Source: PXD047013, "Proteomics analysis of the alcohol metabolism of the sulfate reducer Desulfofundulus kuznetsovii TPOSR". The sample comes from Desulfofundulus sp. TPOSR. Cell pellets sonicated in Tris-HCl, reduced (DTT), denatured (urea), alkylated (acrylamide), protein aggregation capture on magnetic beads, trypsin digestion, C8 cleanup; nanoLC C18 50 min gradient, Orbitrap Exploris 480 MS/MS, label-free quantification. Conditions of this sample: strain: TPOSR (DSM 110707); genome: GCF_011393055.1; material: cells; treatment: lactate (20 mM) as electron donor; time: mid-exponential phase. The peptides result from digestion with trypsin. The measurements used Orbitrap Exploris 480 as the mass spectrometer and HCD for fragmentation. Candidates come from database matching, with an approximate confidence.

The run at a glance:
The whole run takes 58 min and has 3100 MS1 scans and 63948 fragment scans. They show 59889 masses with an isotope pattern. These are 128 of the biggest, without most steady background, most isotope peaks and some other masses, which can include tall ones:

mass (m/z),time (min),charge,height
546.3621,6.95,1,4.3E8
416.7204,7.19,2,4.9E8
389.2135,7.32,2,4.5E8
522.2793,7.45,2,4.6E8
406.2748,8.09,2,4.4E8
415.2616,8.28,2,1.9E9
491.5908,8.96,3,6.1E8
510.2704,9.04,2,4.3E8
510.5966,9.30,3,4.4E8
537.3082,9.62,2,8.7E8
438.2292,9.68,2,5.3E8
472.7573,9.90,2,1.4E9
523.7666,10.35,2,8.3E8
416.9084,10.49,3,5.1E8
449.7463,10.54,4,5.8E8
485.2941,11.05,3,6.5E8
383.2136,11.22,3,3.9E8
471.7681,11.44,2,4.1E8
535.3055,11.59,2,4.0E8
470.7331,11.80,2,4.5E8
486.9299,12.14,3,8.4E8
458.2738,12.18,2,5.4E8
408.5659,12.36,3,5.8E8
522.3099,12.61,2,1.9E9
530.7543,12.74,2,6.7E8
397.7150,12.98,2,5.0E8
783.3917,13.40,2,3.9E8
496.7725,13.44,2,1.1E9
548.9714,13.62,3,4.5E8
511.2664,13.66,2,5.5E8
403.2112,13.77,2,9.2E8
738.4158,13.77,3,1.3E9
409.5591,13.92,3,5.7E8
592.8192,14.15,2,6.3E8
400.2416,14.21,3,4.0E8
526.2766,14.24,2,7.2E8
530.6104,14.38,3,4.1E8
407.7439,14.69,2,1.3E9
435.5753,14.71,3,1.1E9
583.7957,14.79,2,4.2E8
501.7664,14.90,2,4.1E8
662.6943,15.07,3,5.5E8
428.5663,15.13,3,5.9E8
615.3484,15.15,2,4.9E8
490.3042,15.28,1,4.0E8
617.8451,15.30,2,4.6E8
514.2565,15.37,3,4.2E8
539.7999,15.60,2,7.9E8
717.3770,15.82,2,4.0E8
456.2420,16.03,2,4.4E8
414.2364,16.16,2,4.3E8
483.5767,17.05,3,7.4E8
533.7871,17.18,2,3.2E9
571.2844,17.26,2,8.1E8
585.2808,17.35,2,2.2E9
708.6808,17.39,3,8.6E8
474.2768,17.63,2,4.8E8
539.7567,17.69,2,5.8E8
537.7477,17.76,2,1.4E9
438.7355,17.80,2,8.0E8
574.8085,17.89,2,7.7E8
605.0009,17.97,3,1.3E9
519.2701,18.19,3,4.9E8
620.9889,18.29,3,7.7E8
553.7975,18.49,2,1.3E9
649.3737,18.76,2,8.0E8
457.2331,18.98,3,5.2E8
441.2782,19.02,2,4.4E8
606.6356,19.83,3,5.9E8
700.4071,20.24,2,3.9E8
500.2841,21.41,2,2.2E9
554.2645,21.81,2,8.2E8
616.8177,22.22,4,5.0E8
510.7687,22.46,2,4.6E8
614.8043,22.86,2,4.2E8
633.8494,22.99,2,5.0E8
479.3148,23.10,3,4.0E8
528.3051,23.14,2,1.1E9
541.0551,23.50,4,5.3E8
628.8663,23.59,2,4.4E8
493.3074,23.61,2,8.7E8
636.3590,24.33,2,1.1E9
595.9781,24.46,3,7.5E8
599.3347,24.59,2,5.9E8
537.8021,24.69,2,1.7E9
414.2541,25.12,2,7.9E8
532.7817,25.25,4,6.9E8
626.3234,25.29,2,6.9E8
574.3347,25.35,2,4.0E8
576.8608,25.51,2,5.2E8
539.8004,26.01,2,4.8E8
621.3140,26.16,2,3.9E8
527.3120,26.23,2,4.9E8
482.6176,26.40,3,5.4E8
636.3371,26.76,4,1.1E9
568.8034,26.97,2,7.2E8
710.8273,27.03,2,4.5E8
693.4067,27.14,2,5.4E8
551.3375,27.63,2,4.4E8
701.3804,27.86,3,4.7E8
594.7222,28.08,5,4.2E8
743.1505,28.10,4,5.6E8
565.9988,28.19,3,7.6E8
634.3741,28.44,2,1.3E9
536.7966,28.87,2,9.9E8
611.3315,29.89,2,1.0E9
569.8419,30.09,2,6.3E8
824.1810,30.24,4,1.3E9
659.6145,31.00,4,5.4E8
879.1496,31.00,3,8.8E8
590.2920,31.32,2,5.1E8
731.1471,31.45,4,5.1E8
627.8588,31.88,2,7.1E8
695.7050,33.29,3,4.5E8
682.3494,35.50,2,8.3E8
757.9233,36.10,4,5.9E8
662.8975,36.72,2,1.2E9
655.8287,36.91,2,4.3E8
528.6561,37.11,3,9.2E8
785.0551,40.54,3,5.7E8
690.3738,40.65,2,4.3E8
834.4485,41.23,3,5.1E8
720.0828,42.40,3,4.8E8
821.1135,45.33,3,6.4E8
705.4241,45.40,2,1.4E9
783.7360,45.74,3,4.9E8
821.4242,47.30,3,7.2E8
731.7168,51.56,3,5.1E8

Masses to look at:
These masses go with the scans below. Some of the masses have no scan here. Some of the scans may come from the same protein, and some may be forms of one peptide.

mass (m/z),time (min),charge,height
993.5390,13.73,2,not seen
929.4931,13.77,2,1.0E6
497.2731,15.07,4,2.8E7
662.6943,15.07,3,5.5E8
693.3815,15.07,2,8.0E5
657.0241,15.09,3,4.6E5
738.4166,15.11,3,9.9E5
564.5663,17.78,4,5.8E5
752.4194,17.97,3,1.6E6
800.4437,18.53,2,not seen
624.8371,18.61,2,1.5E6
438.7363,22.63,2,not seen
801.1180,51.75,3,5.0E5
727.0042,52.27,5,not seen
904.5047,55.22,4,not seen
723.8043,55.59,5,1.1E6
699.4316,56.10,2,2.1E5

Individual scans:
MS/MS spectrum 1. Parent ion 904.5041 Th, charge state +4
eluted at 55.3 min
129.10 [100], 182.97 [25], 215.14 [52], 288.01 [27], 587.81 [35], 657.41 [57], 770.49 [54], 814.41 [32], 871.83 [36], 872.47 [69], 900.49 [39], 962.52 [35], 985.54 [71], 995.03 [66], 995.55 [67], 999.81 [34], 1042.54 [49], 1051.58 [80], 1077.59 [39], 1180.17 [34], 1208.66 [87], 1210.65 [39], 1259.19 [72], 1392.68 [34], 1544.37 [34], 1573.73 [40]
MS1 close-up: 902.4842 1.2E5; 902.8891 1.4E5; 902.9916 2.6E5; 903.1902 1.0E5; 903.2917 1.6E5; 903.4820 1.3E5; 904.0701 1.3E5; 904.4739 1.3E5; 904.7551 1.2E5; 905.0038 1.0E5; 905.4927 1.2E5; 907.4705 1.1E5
Leading candidate: KAMLEDIAILTGGTVISEELGLKLDKATIDMLGR (0.60)
Fragment annotation:
- y(23)++, 1208.66
- y(19)++, 1051.58
- y(24)++, 1259.19
- b(9), 985.54
- b(8), 872.47
- y(18)++, 995.03
- y(22)++, 1180.17

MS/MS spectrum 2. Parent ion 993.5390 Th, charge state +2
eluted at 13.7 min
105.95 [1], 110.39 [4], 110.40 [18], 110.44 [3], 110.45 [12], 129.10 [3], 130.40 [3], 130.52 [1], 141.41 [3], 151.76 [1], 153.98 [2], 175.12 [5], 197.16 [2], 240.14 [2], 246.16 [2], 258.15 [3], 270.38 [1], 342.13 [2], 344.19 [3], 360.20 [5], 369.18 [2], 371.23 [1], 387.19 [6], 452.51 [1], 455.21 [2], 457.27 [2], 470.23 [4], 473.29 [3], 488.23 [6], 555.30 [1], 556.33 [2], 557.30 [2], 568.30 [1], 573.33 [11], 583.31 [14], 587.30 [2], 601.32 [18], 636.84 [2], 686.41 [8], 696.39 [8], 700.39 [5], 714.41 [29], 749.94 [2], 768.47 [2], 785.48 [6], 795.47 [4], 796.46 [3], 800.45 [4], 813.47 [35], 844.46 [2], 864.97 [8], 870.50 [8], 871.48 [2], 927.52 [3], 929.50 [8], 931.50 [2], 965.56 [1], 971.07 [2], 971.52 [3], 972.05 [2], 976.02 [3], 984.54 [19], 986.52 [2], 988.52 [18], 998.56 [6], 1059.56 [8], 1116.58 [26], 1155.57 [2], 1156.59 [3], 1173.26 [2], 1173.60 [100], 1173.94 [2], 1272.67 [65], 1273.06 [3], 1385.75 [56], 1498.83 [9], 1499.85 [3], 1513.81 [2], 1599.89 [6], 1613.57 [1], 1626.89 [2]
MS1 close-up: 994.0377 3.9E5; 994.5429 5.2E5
Leading candidate: KEETIIVGGAGSQDKINAR (0.99)
Fragment annotation:
- y(12), 1173.60
- y(13), 1272.67
- y(14), 1385.75
- b(7), 813.47
- b(6), 714.41
- y(11), 1116.58
- precursor-H2O++, 984.54
- b(5), 601.32
- y(9), 988.52
- b(5)-H2O, 583.31
- a(5), 573.33
- y(15), 1498.83
- y(10), 1059.56
- y(18)++, 929.50
- a(6), 686.41
- y(17)++, 864.97
- b(8), 870.50
- b(6)-H2O, 696.39
- b(4), 488.23
- a(7), 785.48
- b(10), 998.56
- y(16), 1599.89
- b(3), 387.19
- y(3), 360.20
- y(1), 175.12
- y(16)++, 800.45
- b(7)-H2O, 795.47
- b(4)-H2O, 470.23
- y(4), 473.29
- b(9), 927.52
- b(2), 258.15
- b(7)-NH3, 796.46
- internal-ETI, 344.19
- y(8), 931.50
- b(15), 1513.81
- y(7), 844.46
- internal-ETII, 457.27
- b(2)-H2O, 240.14
- y(12)++, 587.30
- b(16), 1626.89
- y(13)++, 636.84
- b(3)-H2O, 369.18
- y(2), 246.16

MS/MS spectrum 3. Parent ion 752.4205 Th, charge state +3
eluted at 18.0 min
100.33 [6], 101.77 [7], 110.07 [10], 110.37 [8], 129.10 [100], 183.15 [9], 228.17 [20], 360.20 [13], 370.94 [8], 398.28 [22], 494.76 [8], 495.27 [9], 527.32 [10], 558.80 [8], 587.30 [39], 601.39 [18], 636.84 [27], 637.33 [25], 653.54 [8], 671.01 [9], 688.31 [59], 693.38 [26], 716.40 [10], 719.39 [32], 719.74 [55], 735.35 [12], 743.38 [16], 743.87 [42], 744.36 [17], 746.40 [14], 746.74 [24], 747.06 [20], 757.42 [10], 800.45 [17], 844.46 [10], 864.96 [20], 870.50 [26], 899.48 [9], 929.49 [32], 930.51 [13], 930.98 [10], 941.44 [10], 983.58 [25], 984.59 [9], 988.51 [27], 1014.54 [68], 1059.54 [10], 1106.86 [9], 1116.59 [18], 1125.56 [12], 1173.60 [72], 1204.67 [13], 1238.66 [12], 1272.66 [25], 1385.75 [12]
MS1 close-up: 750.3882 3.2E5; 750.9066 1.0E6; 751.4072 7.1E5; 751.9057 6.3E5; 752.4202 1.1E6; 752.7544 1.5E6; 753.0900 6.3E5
Compared with scan 2, the neutral mass is about 269.18 Da heavier. The peaks in common include that scan's y(12), y(12)++, y(13), y(13)++, y(14), y(16)++, y(17)++ and y(18)++. Shifted by that mass: scan 2's b(2) to 527.32 (b(4) here), b(4) to 757.42 (b(6) here), b(5) to 870.50 (b(7) here), b(6) to 983.58 (b(8) here).
Leading candidate: VKK[Acetyl]EETIIVGGAGSQDKINAR (0.99)
Fragment annotation:
- y(12), 1173.60
- y(19)++, 1014.54
- y(12)++, 587.30
- y(20)+++, 719.39
- y(18)++, 929.49
- y(9), 988.51
- y(13)++, 636.84
- y(14)++, 693.38
- b(7), 870.50
- b(8), 983.58
- y(13), 1272.66
- precursor-NH3+++, 746.74
- b(3), 398.28
- b(2), 228.17
- y(17)++, 864.96
- y(11), 1116.59
- y(5), 601.39
- y(16)++, 800.45
- precursor-H2O+++, 746.40
- y(3), 360.20
- y(14), 1385.75
- y(10), 1059.54
- b(4), 527.32
- b(6), 757.42
- y(7), 844.46
- y(6), 716.40
- y(11)++, 558.80
- y(9)++, 494.76

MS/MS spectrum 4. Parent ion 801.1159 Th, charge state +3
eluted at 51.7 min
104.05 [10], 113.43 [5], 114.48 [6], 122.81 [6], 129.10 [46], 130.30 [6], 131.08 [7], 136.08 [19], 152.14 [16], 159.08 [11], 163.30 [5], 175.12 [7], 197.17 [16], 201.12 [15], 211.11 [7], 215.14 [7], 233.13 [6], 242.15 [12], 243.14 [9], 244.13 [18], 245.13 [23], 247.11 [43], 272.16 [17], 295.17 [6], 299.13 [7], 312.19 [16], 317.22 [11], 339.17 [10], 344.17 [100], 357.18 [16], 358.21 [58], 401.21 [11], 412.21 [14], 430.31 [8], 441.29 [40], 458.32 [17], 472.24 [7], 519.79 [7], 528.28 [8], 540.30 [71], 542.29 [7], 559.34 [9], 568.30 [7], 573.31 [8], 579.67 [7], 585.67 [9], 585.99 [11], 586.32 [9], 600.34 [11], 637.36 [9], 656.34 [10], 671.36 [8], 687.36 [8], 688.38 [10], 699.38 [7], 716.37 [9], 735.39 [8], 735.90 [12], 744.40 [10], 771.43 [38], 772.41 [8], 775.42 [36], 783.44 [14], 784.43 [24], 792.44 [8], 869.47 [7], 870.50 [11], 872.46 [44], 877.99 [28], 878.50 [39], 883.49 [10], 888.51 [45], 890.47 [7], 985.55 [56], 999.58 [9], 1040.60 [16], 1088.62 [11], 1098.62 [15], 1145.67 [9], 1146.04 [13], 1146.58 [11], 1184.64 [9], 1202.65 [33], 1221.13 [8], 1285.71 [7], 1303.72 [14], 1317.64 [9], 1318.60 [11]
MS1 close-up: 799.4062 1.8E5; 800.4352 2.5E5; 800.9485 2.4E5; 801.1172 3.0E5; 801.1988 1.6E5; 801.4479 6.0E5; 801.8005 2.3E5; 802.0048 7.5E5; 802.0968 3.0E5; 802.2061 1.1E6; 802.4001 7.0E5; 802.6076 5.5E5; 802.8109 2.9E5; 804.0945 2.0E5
Leading candidate: KAMLEDIAILTGGTVISEELGLK (0.99)
Fragment annotation:
- b(9), 985.55
- y(1)-H2O, 129.10
- y(8), 888.51
- b(8), 872.46
- y(7), 775.42
- y(12), 1202.65
- internal-LTG, 272.16
- b(10), 1098.62
- y(13), 1303.72
- y(8)-H2O, 870.50
- y(10), 1088.62
- b(11)++, 600.34
- y(3), 317.22
- b(7)++, 401.21
- y(6), 688.38
- Imm-M, 104.05
- y(12)-H2O, 1184.64
- y(5), 559.34
- y(6)-NH3, 671.36
- b(5), 573.31
- y(4), 430.31
- y(16)-NH3++, 792.44
- y(13)-H2O, 1285.71
- b(14)-NH3++, 699.38

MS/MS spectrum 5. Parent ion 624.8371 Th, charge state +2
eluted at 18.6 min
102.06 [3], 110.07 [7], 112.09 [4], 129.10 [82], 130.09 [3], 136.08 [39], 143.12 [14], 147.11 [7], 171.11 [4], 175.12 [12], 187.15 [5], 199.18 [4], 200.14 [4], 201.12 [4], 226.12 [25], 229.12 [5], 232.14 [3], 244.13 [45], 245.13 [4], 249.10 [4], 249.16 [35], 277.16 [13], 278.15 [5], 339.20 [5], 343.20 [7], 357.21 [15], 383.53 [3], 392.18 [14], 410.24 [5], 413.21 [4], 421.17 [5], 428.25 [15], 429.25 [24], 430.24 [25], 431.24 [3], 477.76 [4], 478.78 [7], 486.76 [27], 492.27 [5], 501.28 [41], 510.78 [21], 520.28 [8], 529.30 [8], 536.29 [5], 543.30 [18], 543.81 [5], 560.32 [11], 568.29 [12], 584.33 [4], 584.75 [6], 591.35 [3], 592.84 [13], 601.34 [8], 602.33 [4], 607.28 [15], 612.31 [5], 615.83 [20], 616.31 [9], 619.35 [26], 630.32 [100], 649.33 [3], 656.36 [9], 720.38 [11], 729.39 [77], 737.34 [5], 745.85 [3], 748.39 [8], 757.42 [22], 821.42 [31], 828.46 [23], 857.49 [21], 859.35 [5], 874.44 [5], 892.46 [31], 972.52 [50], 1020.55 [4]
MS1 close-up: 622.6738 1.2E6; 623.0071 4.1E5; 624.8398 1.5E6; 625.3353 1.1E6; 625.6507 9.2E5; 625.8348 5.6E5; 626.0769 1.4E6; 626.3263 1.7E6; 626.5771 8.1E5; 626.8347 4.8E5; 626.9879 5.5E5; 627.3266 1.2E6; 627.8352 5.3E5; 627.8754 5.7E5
Leading candidate: LDKATIDM[Oxidation]LGR (0.99)
Fragment annotation:
- y(8), 892.46
- y(7), 821.42
- y(8)-CH4SO, 828.46
- b(7), 757.42
- y(9)++, 510.78
- precursor-H2O++, 615.83
- y(5)-CH4SO, 543.30
- b(4), 428.25
- b(3), 357.21
- y(5), 607.28
- precursor-CH4SO++, 592.84
- y(1), 175.12
- y(10)++, 568.29
- y(6), 720.38
- precursor-NH3++, 616.31
- b(5), 529.30
- y(9)-CH4SO++, 478.78
- b(3)-H2O, 339.20
- b(2), 229.12
- b(4)-H2O, 410.24
- y(8)-H2O, 874.44
- y(4), 492.27
- y(10)-CH4SO++, 536.29
- y(9), 1020.55
- Imm-R-NH3, 112.09
- a(2), 201.12
- y(2), 232.14

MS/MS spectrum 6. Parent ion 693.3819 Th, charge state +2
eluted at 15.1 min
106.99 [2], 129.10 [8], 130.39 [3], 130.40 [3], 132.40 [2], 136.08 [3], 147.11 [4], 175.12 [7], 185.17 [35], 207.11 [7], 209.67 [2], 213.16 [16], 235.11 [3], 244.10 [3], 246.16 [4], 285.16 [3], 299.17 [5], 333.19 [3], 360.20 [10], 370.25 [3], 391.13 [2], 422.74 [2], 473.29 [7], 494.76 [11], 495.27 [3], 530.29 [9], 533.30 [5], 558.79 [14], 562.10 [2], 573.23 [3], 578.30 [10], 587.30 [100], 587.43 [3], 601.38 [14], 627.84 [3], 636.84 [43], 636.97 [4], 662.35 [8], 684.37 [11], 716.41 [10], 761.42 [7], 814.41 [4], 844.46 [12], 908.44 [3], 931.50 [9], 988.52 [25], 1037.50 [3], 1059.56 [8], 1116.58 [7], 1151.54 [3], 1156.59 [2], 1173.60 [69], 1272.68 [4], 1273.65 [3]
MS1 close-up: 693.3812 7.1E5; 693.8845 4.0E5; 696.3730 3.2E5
Relative to scan 2, this peptide measures about 600.31 Da lighter. The peaks in common include scan 2's y(8), y(9), y(10), y(11), y(12), y(12)++, y(13) and y(13)++. Moved by the same mass: scan 2's b(7) to 213.16 (b(2) here).
Leading candidate: IVGGAGSQDKINAR (0.99)
Fragment annotation:
- y(12)++, 587.30
- y(12), 1173.60
- y(13)++, 636.84
- a(2), 185.17
- y(9), 988.52
- b(2), 213.16
- y(11)++, 558.79
- y(5), 601.38
- y(7), 844.46
- y(9)++, 494.76
- precursor-H2O++, 684.37
- y(3), 360.20
- y(12)-H2O++, 578.30
- y(6), 716.41
- y(8), 931.50
- y(10)++, 530.29
- y(10), 1059.56
- y(4), 473.29
- y(1), 175.12
- y(11), 1116.58
- internal-INA, 299.17
- y(13), 1272.68
- y(2), 246.16
- internal-VGGA, 285.16
- y(13)-H2O++, 627.84
- internal-QD, 244.10
- y(12)-NH3, 1156.59
- y(7)++, 422.74

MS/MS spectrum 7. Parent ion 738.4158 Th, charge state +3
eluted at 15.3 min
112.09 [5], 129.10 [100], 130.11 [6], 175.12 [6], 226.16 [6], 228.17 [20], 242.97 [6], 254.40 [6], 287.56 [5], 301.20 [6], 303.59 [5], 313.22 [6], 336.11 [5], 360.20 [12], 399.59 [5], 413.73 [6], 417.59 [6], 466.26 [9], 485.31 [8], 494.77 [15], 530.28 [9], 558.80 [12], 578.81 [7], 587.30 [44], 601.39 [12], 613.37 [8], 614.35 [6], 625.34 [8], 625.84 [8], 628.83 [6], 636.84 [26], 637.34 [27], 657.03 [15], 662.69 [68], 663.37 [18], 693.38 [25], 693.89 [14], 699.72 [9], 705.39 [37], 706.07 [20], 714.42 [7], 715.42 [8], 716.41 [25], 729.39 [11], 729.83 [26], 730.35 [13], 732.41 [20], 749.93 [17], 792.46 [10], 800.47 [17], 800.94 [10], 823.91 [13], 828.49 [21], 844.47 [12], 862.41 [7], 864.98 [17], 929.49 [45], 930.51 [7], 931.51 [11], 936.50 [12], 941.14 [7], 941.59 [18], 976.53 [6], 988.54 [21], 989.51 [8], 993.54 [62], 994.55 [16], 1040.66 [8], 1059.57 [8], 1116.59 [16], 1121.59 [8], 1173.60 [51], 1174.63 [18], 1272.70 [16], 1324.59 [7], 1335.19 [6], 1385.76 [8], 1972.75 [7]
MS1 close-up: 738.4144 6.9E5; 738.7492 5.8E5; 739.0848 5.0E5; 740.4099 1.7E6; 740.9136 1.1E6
Against scan 3, the neutral mass is about 42.01 Da lighter. Recurring here: scan 3's y(12), y(12)++, y(13)++, y(14), y(14)++, y(16)++, y(17)++ and y(18)++. Moved by the same mass, divided by the ion's charge: that scan's b(4) to 485.31, b(6) to 715.42, b(7) to 828.49, y(19)++ to 993.54, y(20)+++ to 705.39.
Leading candidate: VKKEETIIVGGAGSQDKINAR (0.99)
Fragment annotation:
- y(19)+++, 662.69
- y(19)++, 993.54
- y(12), 1173.60
- y(18)++, 929.49
- y(12)++, 587.30
- y(20)+++, 705.39
- y(13)++ isotope, 637.34
- y(13)++, 636.84
- y(14)++, 693.38
- y(6), 716.41
- b(7), 828.49
- y(9), 988.54
- precursor-H2O+++, 732.41
- b(2), 228.17
- b(8), 941.59
- y(17)++, 864.98
- y(15)++, 749.93
- y(16)++, 800.47
- y(11), 1116.59
- y(9)++, 494.77
- y(11)++, 558.80
- y(3), 360.20
- y(5), 601.39
- y(7), 844.47
- y(8), 931.51
- y(10)++, 530.28
- y(8)++, 466.26
- b(9), 1040.66
- y(14), 1385.76
- b(6), 715.42
- y(10), 1059.57
- b(4), 485.31
- b(12)++, 613.37
- b(5), 614.35
- y(7)-H2O++, 413.73
- y(5)++, 301.20
- y(1), 175.12
- Imm-R-NH3, 112.09

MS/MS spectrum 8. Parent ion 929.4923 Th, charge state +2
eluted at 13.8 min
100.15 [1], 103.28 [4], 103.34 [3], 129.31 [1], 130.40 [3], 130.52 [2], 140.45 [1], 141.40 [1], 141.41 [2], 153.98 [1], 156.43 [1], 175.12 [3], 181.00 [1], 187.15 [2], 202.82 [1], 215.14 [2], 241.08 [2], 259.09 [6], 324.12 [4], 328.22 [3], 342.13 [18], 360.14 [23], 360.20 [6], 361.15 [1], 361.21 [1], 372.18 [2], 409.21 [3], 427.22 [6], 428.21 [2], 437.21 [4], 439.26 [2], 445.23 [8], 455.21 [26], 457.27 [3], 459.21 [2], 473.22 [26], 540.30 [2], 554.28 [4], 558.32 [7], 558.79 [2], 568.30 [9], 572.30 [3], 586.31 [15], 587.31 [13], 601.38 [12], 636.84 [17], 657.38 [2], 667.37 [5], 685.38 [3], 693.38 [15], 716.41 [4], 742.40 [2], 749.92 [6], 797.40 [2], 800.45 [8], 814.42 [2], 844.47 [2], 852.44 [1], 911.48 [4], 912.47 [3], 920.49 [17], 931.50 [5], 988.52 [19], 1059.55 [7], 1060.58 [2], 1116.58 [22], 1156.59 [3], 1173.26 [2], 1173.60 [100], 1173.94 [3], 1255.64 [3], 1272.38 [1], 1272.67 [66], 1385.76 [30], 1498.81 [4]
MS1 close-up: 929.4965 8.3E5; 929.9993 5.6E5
Compared with scan 2, this peptide measures about 128.09 Da lighter. Recurring here: that scan's y(10), y(11), y(12), y(12)++, y(13), y(13)++, y(14) and y(16)++. Moved by the same mass: scan 2's b(3) to 259.09 (b(2) here), b(4) to 360.14 (b(3) here), b(5) to 473.22 (b(4) here), b(6) to 586.31 (b(5) here), b(7) to 685.38 (b(6) here).
Leading candidate: EETIIVGGAGSQDKINAR (0.99)
Fragment annotation:
- y(12), 1173.60
- y(13), 1272.67
- y(14), 1385.76
- b(4)-H2O, 455.21
- b(4), 473.22
- b(3), 360.14
- y(11), 1116.58
- y(9), 988.52
- b(3)-H2O, 342.13
- precursor-H2O++, 920.49
- y(13)++, 636.84
- b(5), 586.31
- y(14)++, 693.38
- y(12)++, 587.31
- y(5), 601.38
- b(5)-H2O, 568.30
- y(16)++, 800.45
- a(4), 445.23
- y(10), 1059.55
- a(5), 558.32
- y(3), 360.20
- y(15)++, 749.92
- b(2), 259.09
- b(6)-H2O, 667.37
- y(8), 931.50
- y(6), 716.41
- b(6), 685.38
- internal-ETII, 457.27
- y(13)-NH3, 1255.64
- y(1), 175.12
- internal-TII, 328.22
- internal-TI-CO, 187.15
- y(7), 844.47
- internal-TI, 215.14
- b(7), 742.40
- b(2)-H2O, 241.08
- y(11)++, 558.79

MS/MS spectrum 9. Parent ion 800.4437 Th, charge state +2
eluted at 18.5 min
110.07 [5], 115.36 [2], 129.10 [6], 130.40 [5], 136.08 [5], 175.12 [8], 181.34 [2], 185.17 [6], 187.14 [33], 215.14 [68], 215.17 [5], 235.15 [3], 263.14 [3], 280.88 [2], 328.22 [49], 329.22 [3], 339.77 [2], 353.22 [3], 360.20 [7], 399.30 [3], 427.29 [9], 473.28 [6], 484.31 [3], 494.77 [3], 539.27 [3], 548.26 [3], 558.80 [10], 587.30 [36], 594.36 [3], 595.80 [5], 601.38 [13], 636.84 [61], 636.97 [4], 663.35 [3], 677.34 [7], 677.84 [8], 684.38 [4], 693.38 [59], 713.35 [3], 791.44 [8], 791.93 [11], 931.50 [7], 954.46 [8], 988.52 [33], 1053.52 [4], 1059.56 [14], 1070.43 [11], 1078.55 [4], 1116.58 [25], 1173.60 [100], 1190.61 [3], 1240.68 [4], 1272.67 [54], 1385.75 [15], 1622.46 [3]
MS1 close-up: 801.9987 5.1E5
Relative to scan 6, the neutral mass is about 214.12 Da heavier. The peaks in common include scan 6's y(9)++, y(10), y(11), y(11)++, y(12), y(12)++, y(13) and y(13)++. Shifted by that mass: that scan's b(2) to 427.29 (b(4) here).
Leading candidate: TIIVGGAGSQDKINAR (0.90)
Fragment annotation:
- y(12), 1173.60
- b(2), 215.14
- y(13)++, 636.84
- y(14)++, 693.38
- y(13), 1272.67
- b(3), 328.22
- y(12)++, 587.30
- y(9), 988.52
- a(2), 187.14
- y(11), 1116.58
- y(14), 1385.75
- y(10), 1059.56
- y(5), 601.38
- precursor-NH3++, 791.93
- y(11)++, 558.80
- b(4), 427.29
- y(1), 175.12
- precursor-H2O++, 791.44
- y(3), 360.20
- y(8), 931.50
- y(4), 473.28
- y(14)-H2O++, 684.38
- b(5), 484.31
- b(7)-H2O, 594.36
- y(9)++, 494.77

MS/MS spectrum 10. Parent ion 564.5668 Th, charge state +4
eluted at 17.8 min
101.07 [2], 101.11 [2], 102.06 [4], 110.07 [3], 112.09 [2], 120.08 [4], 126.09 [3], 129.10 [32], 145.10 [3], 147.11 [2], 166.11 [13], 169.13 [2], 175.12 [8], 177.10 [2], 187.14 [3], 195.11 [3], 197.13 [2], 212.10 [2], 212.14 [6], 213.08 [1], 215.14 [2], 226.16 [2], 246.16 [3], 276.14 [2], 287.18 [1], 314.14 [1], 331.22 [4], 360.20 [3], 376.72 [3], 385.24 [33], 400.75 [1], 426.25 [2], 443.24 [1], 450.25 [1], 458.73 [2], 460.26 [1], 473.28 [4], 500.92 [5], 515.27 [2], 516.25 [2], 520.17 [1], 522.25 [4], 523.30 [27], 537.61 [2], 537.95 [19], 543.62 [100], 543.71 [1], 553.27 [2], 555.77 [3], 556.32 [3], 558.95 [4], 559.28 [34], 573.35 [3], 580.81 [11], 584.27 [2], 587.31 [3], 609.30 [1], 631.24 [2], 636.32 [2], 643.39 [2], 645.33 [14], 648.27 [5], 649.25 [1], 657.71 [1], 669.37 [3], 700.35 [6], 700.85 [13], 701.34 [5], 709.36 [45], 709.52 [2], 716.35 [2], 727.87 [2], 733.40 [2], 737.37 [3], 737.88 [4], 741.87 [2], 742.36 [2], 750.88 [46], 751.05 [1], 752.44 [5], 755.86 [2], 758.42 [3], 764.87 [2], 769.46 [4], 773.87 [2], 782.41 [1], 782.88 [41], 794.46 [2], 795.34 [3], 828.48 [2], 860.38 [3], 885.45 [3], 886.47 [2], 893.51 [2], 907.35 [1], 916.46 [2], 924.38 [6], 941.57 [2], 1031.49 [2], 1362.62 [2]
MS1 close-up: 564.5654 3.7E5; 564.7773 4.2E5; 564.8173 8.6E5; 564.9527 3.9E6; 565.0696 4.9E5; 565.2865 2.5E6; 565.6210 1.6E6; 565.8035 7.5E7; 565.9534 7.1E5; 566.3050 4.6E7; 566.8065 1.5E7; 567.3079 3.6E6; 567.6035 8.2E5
Against scan 7, the neutral mass is about 42.01 Da heavier. The peaks in common include scan 7's b(7), y(1) and y(3). Shifted by that mass: scan 7's y(5) to 643.39, y(6) to 758.42, y(7) to 886.47.
Leading candidate: VKKEETIIVGGAGSQDK[Acetyl]INAR (0.90)
Fragment annotation:
- y(1), 175.12
- Imm-E, 102.06
- y(4), 473.28
- y(2), 246.16
- y(3), 360.20
- Imm-K(ac)-NH3, 126.09
- y(6), 758.42
- y(5), 643.39
- b(7), 828.48
- Imm-K, 101.11
- Imm-R-NH3, 112.09
- Imm-Q, 101.07
- y(7), 886.47
- b(8), 941.57
Probable co-eluting peptide: KM[Oxidation]QEDFEPVLERR [z=3] - b(2) 276.14, y(2) 331.22, y(3) 460.26, y(4) 573.35, b(5) 648.27, y(6) 769.46, b(6) 795.34, b(7) 924.38, b(11) 1362.62

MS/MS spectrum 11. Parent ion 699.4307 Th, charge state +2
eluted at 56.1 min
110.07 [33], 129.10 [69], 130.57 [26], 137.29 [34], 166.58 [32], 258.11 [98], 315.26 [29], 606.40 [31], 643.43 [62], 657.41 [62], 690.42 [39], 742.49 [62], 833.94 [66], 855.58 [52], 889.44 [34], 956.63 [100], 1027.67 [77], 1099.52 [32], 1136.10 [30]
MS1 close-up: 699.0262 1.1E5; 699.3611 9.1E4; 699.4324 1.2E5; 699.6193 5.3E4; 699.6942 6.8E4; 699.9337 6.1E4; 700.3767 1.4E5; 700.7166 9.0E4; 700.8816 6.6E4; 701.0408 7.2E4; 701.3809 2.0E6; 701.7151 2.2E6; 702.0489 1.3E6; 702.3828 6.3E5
Leading candidate: GEALATLVLNKLR (0.99)
Fragment annotation:
- y(8), 956.63
- b(3), 258.11
- y(9), 1027.67
- y(5), 643.43
- y(6), 742.49
- y(7), 855.58
- precursor-H2O++, 690.42
- y(11)++, 606.40

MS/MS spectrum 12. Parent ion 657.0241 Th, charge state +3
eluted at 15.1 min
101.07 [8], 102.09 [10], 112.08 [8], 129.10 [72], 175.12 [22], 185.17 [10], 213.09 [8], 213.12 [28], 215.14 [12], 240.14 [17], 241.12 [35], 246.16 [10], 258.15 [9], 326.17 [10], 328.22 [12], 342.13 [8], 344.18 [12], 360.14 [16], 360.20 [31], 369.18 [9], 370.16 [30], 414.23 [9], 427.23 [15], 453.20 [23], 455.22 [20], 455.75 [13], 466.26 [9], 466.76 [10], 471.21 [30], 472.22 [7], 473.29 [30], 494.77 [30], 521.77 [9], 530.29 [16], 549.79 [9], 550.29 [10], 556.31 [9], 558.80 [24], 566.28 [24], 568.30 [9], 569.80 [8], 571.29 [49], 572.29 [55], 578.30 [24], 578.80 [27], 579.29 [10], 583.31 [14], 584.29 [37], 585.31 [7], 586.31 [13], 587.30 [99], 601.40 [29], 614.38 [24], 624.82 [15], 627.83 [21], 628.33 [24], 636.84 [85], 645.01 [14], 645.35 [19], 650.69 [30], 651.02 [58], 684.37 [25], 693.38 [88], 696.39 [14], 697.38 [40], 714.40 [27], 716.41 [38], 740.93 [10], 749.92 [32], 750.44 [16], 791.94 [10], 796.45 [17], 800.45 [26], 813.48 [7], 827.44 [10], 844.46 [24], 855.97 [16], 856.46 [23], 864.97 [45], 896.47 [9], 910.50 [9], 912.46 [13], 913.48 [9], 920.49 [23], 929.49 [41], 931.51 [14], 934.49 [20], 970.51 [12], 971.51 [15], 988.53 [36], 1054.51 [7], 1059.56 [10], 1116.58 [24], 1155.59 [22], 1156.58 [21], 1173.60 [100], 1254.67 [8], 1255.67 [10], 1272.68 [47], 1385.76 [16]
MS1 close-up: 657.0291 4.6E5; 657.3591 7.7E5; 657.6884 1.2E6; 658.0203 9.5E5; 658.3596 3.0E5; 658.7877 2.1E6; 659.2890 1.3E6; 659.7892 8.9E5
Leading candidate: unassigned

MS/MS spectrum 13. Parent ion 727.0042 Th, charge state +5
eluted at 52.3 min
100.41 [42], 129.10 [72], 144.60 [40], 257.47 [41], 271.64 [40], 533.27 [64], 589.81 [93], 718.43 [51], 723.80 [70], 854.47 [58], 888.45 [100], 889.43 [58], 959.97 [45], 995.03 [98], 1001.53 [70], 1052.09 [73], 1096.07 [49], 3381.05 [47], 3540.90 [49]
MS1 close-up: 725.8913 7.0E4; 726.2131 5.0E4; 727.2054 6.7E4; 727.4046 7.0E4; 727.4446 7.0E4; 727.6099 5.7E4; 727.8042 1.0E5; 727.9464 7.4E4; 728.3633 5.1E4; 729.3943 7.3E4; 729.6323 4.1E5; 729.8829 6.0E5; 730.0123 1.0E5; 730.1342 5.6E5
Leading candidate: KAM[Oxidation]LEDIAILTGGTVISEELGLKLDKATIDMLGR (0.60)
Fragment annotation:
- b(8), 888.45
- y(18)++, 995.03
- b(9), 1001.53

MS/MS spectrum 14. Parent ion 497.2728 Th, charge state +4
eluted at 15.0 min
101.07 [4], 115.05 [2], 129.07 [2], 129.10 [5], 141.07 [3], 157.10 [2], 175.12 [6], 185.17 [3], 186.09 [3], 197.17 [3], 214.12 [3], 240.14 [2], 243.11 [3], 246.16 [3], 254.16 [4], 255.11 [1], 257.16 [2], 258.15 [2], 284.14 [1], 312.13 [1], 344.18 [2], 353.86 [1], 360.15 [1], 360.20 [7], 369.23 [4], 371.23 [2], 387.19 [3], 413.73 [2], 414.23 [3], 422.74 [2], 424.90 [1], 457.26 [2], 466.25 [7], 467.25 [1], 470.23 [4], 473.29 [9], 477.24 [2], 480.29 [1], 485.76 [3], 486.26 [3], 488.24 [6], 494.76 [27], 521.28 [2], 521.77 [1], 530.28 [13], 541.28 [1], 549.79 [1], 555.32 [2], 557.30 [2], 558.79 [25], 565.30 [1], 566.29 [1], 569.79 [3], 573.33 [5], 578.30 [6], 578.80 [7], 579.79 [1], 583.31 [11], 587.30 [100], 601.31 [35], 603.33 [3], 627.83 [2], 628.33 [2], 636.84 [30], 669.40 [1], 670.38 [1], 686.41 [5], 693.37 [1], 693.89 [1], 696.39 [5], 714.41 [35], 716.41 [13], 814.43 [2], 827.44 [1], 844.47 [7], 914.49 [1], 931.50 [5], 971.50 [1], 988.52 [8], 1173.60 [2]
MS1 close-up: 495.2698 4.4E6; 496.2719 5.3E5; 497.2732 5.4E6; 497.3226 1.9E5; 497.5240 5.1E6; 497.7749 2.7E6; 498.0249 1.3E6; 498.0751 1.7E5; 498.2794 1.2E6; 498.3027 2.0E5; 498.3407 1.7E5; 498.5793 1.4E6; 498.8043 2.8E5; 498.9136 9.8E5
The same neutral mass as scan 2, in a different charge state. Recurring here: that scan's y(3), y(4), y(7), y(8), y(9), y(12), y(12)++ and y(13)++.
Leading candidate: KEETIIVGGAGSQDKINAR (0.99)
Fragment annotation:
- y(12)++, 587.30
- b(6), 714.41
- y(13)++, 636.84
- y(9)++, 494.76
- y(11)++, 558.79
- y(6), 716.41
- y(10)++, 530.28
- b(5)-H2O, 583.31
- y(4), 473.29
- y(9), 988.52
- y(3), 360.20
- y(12)-NH3++, 578.80
- y(7), 844.47
- y(8)++, 466.25
- b(4), 488.24
- y(1), 175.12
- y(12)-H2O++, 578.30
- b(6)-H2O, 696.39
- internal-VG-CO, 129.10
- a(6), 686.41
- y(8), 931.50
- b(4)-H2O, 470.23
- Imm-Q, 101.07
- y(9)-NH3++, 486.26
- y(9)-H2O++, 485.76
- y(7)-NH3++, 414.23
- y(2), 246.16
- internal-NA, 186.09
- internal-GGAG, 243.11
- b(3), 387.19
- internal-VGG, 214.12
- internal-GA, 129.07
- y(13)-H2O++, 627.83
- internal-VG, 157.10
- b(2)-H2O, 240.14
- y(13)-NH3++, 628.33
- y(7)++, 422.74
- y(7)-H2O++, 413.73
- b(2), 258.15
- internal-GG, 115.05
- internal-ETI, 344.18
- y(12), 1173.60
- y(10)-H2O++, 521.28
- y(7)-NH3, 827.44
- y(11)-H2O++, 549.79
- y(10)-NH3++, 521.77
- y(13)+++, 424.90
- y(9)-NH3, 971.50
- y(10)+++, 353.86
- y(14)++, 693.37

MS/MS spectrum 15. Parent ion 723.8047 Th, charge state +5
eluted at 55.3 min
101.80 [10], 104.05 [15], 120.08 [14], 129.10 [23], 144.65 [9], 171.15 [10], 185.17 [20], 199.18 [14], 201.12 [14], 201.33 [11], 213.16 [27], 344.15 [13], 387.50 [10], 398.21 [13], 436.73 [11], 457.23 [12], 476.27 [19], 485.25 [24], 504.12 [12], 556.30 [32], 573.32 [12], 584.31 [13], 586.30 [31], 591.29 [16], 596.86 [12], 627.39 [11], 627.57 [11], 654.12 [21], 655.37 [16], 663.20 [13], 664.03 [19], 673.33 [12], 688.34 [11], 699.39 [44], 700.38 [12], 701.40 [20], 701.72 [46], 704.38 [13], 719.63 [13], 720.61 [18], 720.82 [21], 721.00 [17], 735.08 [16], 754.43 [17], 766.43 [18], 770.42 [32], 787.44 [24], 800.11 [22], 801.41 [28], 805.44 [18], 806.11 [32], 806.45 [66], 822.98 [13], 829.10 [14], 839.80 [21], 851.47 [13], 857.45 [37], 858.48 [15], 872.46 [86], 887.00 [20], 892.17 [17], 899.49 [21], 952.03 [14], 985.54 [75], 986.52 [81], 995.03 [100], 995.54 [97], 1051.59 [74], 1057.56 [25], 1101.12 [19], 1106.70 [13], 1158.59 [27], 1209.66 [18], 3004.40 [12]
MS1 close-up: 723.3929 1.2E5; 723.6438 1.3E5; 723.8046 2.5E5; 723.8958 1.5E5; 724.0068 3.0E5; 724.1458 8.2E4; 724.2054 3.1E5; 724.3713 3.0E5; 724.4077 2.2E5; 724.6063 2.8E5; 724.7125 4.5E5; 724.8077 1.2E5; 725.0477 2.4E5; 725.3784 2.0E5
Compared with scan 4, the neutral mass is about 1213.66 Da heavier. Shared peaks include that scan's b(5), b(8) and b(9).
Leading candidate: KAMLEDIAILTGGTVISEELGLKLDKATIDMLGR (0.90)
Fragment annotation:
- y(18)++, 995.03
- b(8), 872.46
- b(19)++, 986.52
- b(9), 985.54
- y(19)++, 1051.59
- y(23)+++ isotope, 806.45
- y(19)+++ isotope, 701.72
- b(14)-NH3++, 699.39
- y(23)+++, 806.11
- b(7), 801.41
- y(24)+++, 839.80
- y(19)+++, 701.40
- y(16)++, 887.00
- y(20)++, 1101.12
- y(4), 476.27
- y(7), 805.44
- y(5), 591.29
- Imm-M, 104.05
- y(6), 704.38
- b(5), 573.32
- b(8)++, 436.73
- b(6), 688.34

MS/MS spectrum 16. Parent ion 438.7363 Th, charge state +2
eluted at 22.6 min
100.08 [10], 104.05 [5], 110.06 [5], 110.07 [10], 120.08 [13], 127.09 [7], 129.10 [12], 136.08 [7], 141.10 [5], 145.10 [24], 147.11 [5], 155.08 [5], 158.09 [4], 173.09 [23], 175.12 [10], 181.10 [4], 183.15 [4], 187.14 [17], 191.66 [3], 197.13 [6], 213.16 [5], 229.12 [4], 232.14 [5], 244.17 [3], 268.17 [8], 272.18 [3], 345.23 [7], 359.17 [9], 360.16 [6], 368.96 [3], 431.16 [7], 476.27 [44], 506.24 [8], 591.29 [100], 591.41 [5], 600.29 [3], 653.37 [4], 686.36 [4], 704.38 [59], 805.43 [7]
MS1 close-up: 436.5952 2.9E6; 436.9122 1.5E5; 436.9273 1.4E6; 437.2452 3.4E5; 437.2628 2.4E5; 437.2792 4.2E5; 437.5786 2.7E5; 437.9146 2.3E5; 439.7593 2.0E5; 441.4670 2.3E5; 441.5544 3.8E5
Against scan 15, this peptide measures about 2738.53 Da lighter. Shared peaks include that scan's y(4), y(5), y(6) and y(7).
Leading candidate: ATIDMLGR (0.99)
Fragment annotation:
- y(5), 591.29
- y(6), 704.38
- y(4), 476.27
- a(2), 145.10
- b(2), 173.09
- y(1), 175.12
- b(3)-H2O, 268.17
- y(7), 805.43
- y(3), 345.23
- b(2)-H2O, 155.08
- Imm-M, 104.05
- y(2), 232.14
- y(1)-NH3, 158.09
- y(6)-H2O, 686.36
- internal-ID, 229.12

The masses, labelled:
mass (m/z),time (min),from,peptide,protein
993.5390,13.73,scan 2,KEETIIVGGAGSQDKINAR,groEL
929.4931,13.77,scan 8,EETIIVGGAGSQDKINAR,groEL
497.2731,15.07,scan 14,KEETIIVGGAGSQDKINAR,groEL
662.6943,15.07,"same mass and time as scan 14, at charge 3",KEETIIVGGAGSQDKINAR,groEL
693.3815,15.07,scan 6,IVGGAGSQDKINAR,groEL
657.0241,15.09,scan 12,unknown,-
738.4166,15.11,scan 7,VKKEETIIVGGAGSQDKINAR,groEL
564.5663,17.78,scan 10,VKKEETIIVGGAGSQDK[Acetyl]INAR,groEL
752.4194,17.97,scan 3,VKK[Acetyl]EETIIVGGAGSQDKINAR,groEL
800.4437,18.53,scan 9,TIIVGGAGSQDKINAR,groEL
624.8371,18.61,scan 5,LDKATIDM[Oxidation]LGR,groEL
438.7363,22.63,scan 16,ATIDMLGR,groEL
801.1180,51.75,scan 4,KAMLEDIAILTGGTVISEELGLK,groEL
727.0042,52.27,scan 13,KAM[Oxidation]LEDIAILTGGTVISEELGLKLDKATIDMLGR (uncertain),"groEL, if the peptide is right"
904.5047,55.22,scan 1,KAMLEDIAILTGGTVISEELGLKLDKATIDMLGR (uncertain),"groEL, if the peptide is right"
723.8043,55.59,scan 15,KAMLEDIAILTGGTVISEELGLKLDKATIDMLGR,groEL
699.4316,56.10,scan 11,GEALATLVLNKLR,groEL

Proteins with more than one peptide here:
- Scans 2, 3, 4, 5, 6, 7, 8, 9, 10, 11, 14, 15 and 16: 10 peptides of Chaperonin GroEL (groEL, A0A1M6E6S5, Desulfofundulus thermosubterraneus). These scans cover residues 255-267, 285-318 and 324-344 of its 539 residues. Scans 1 and 13 may belong here too.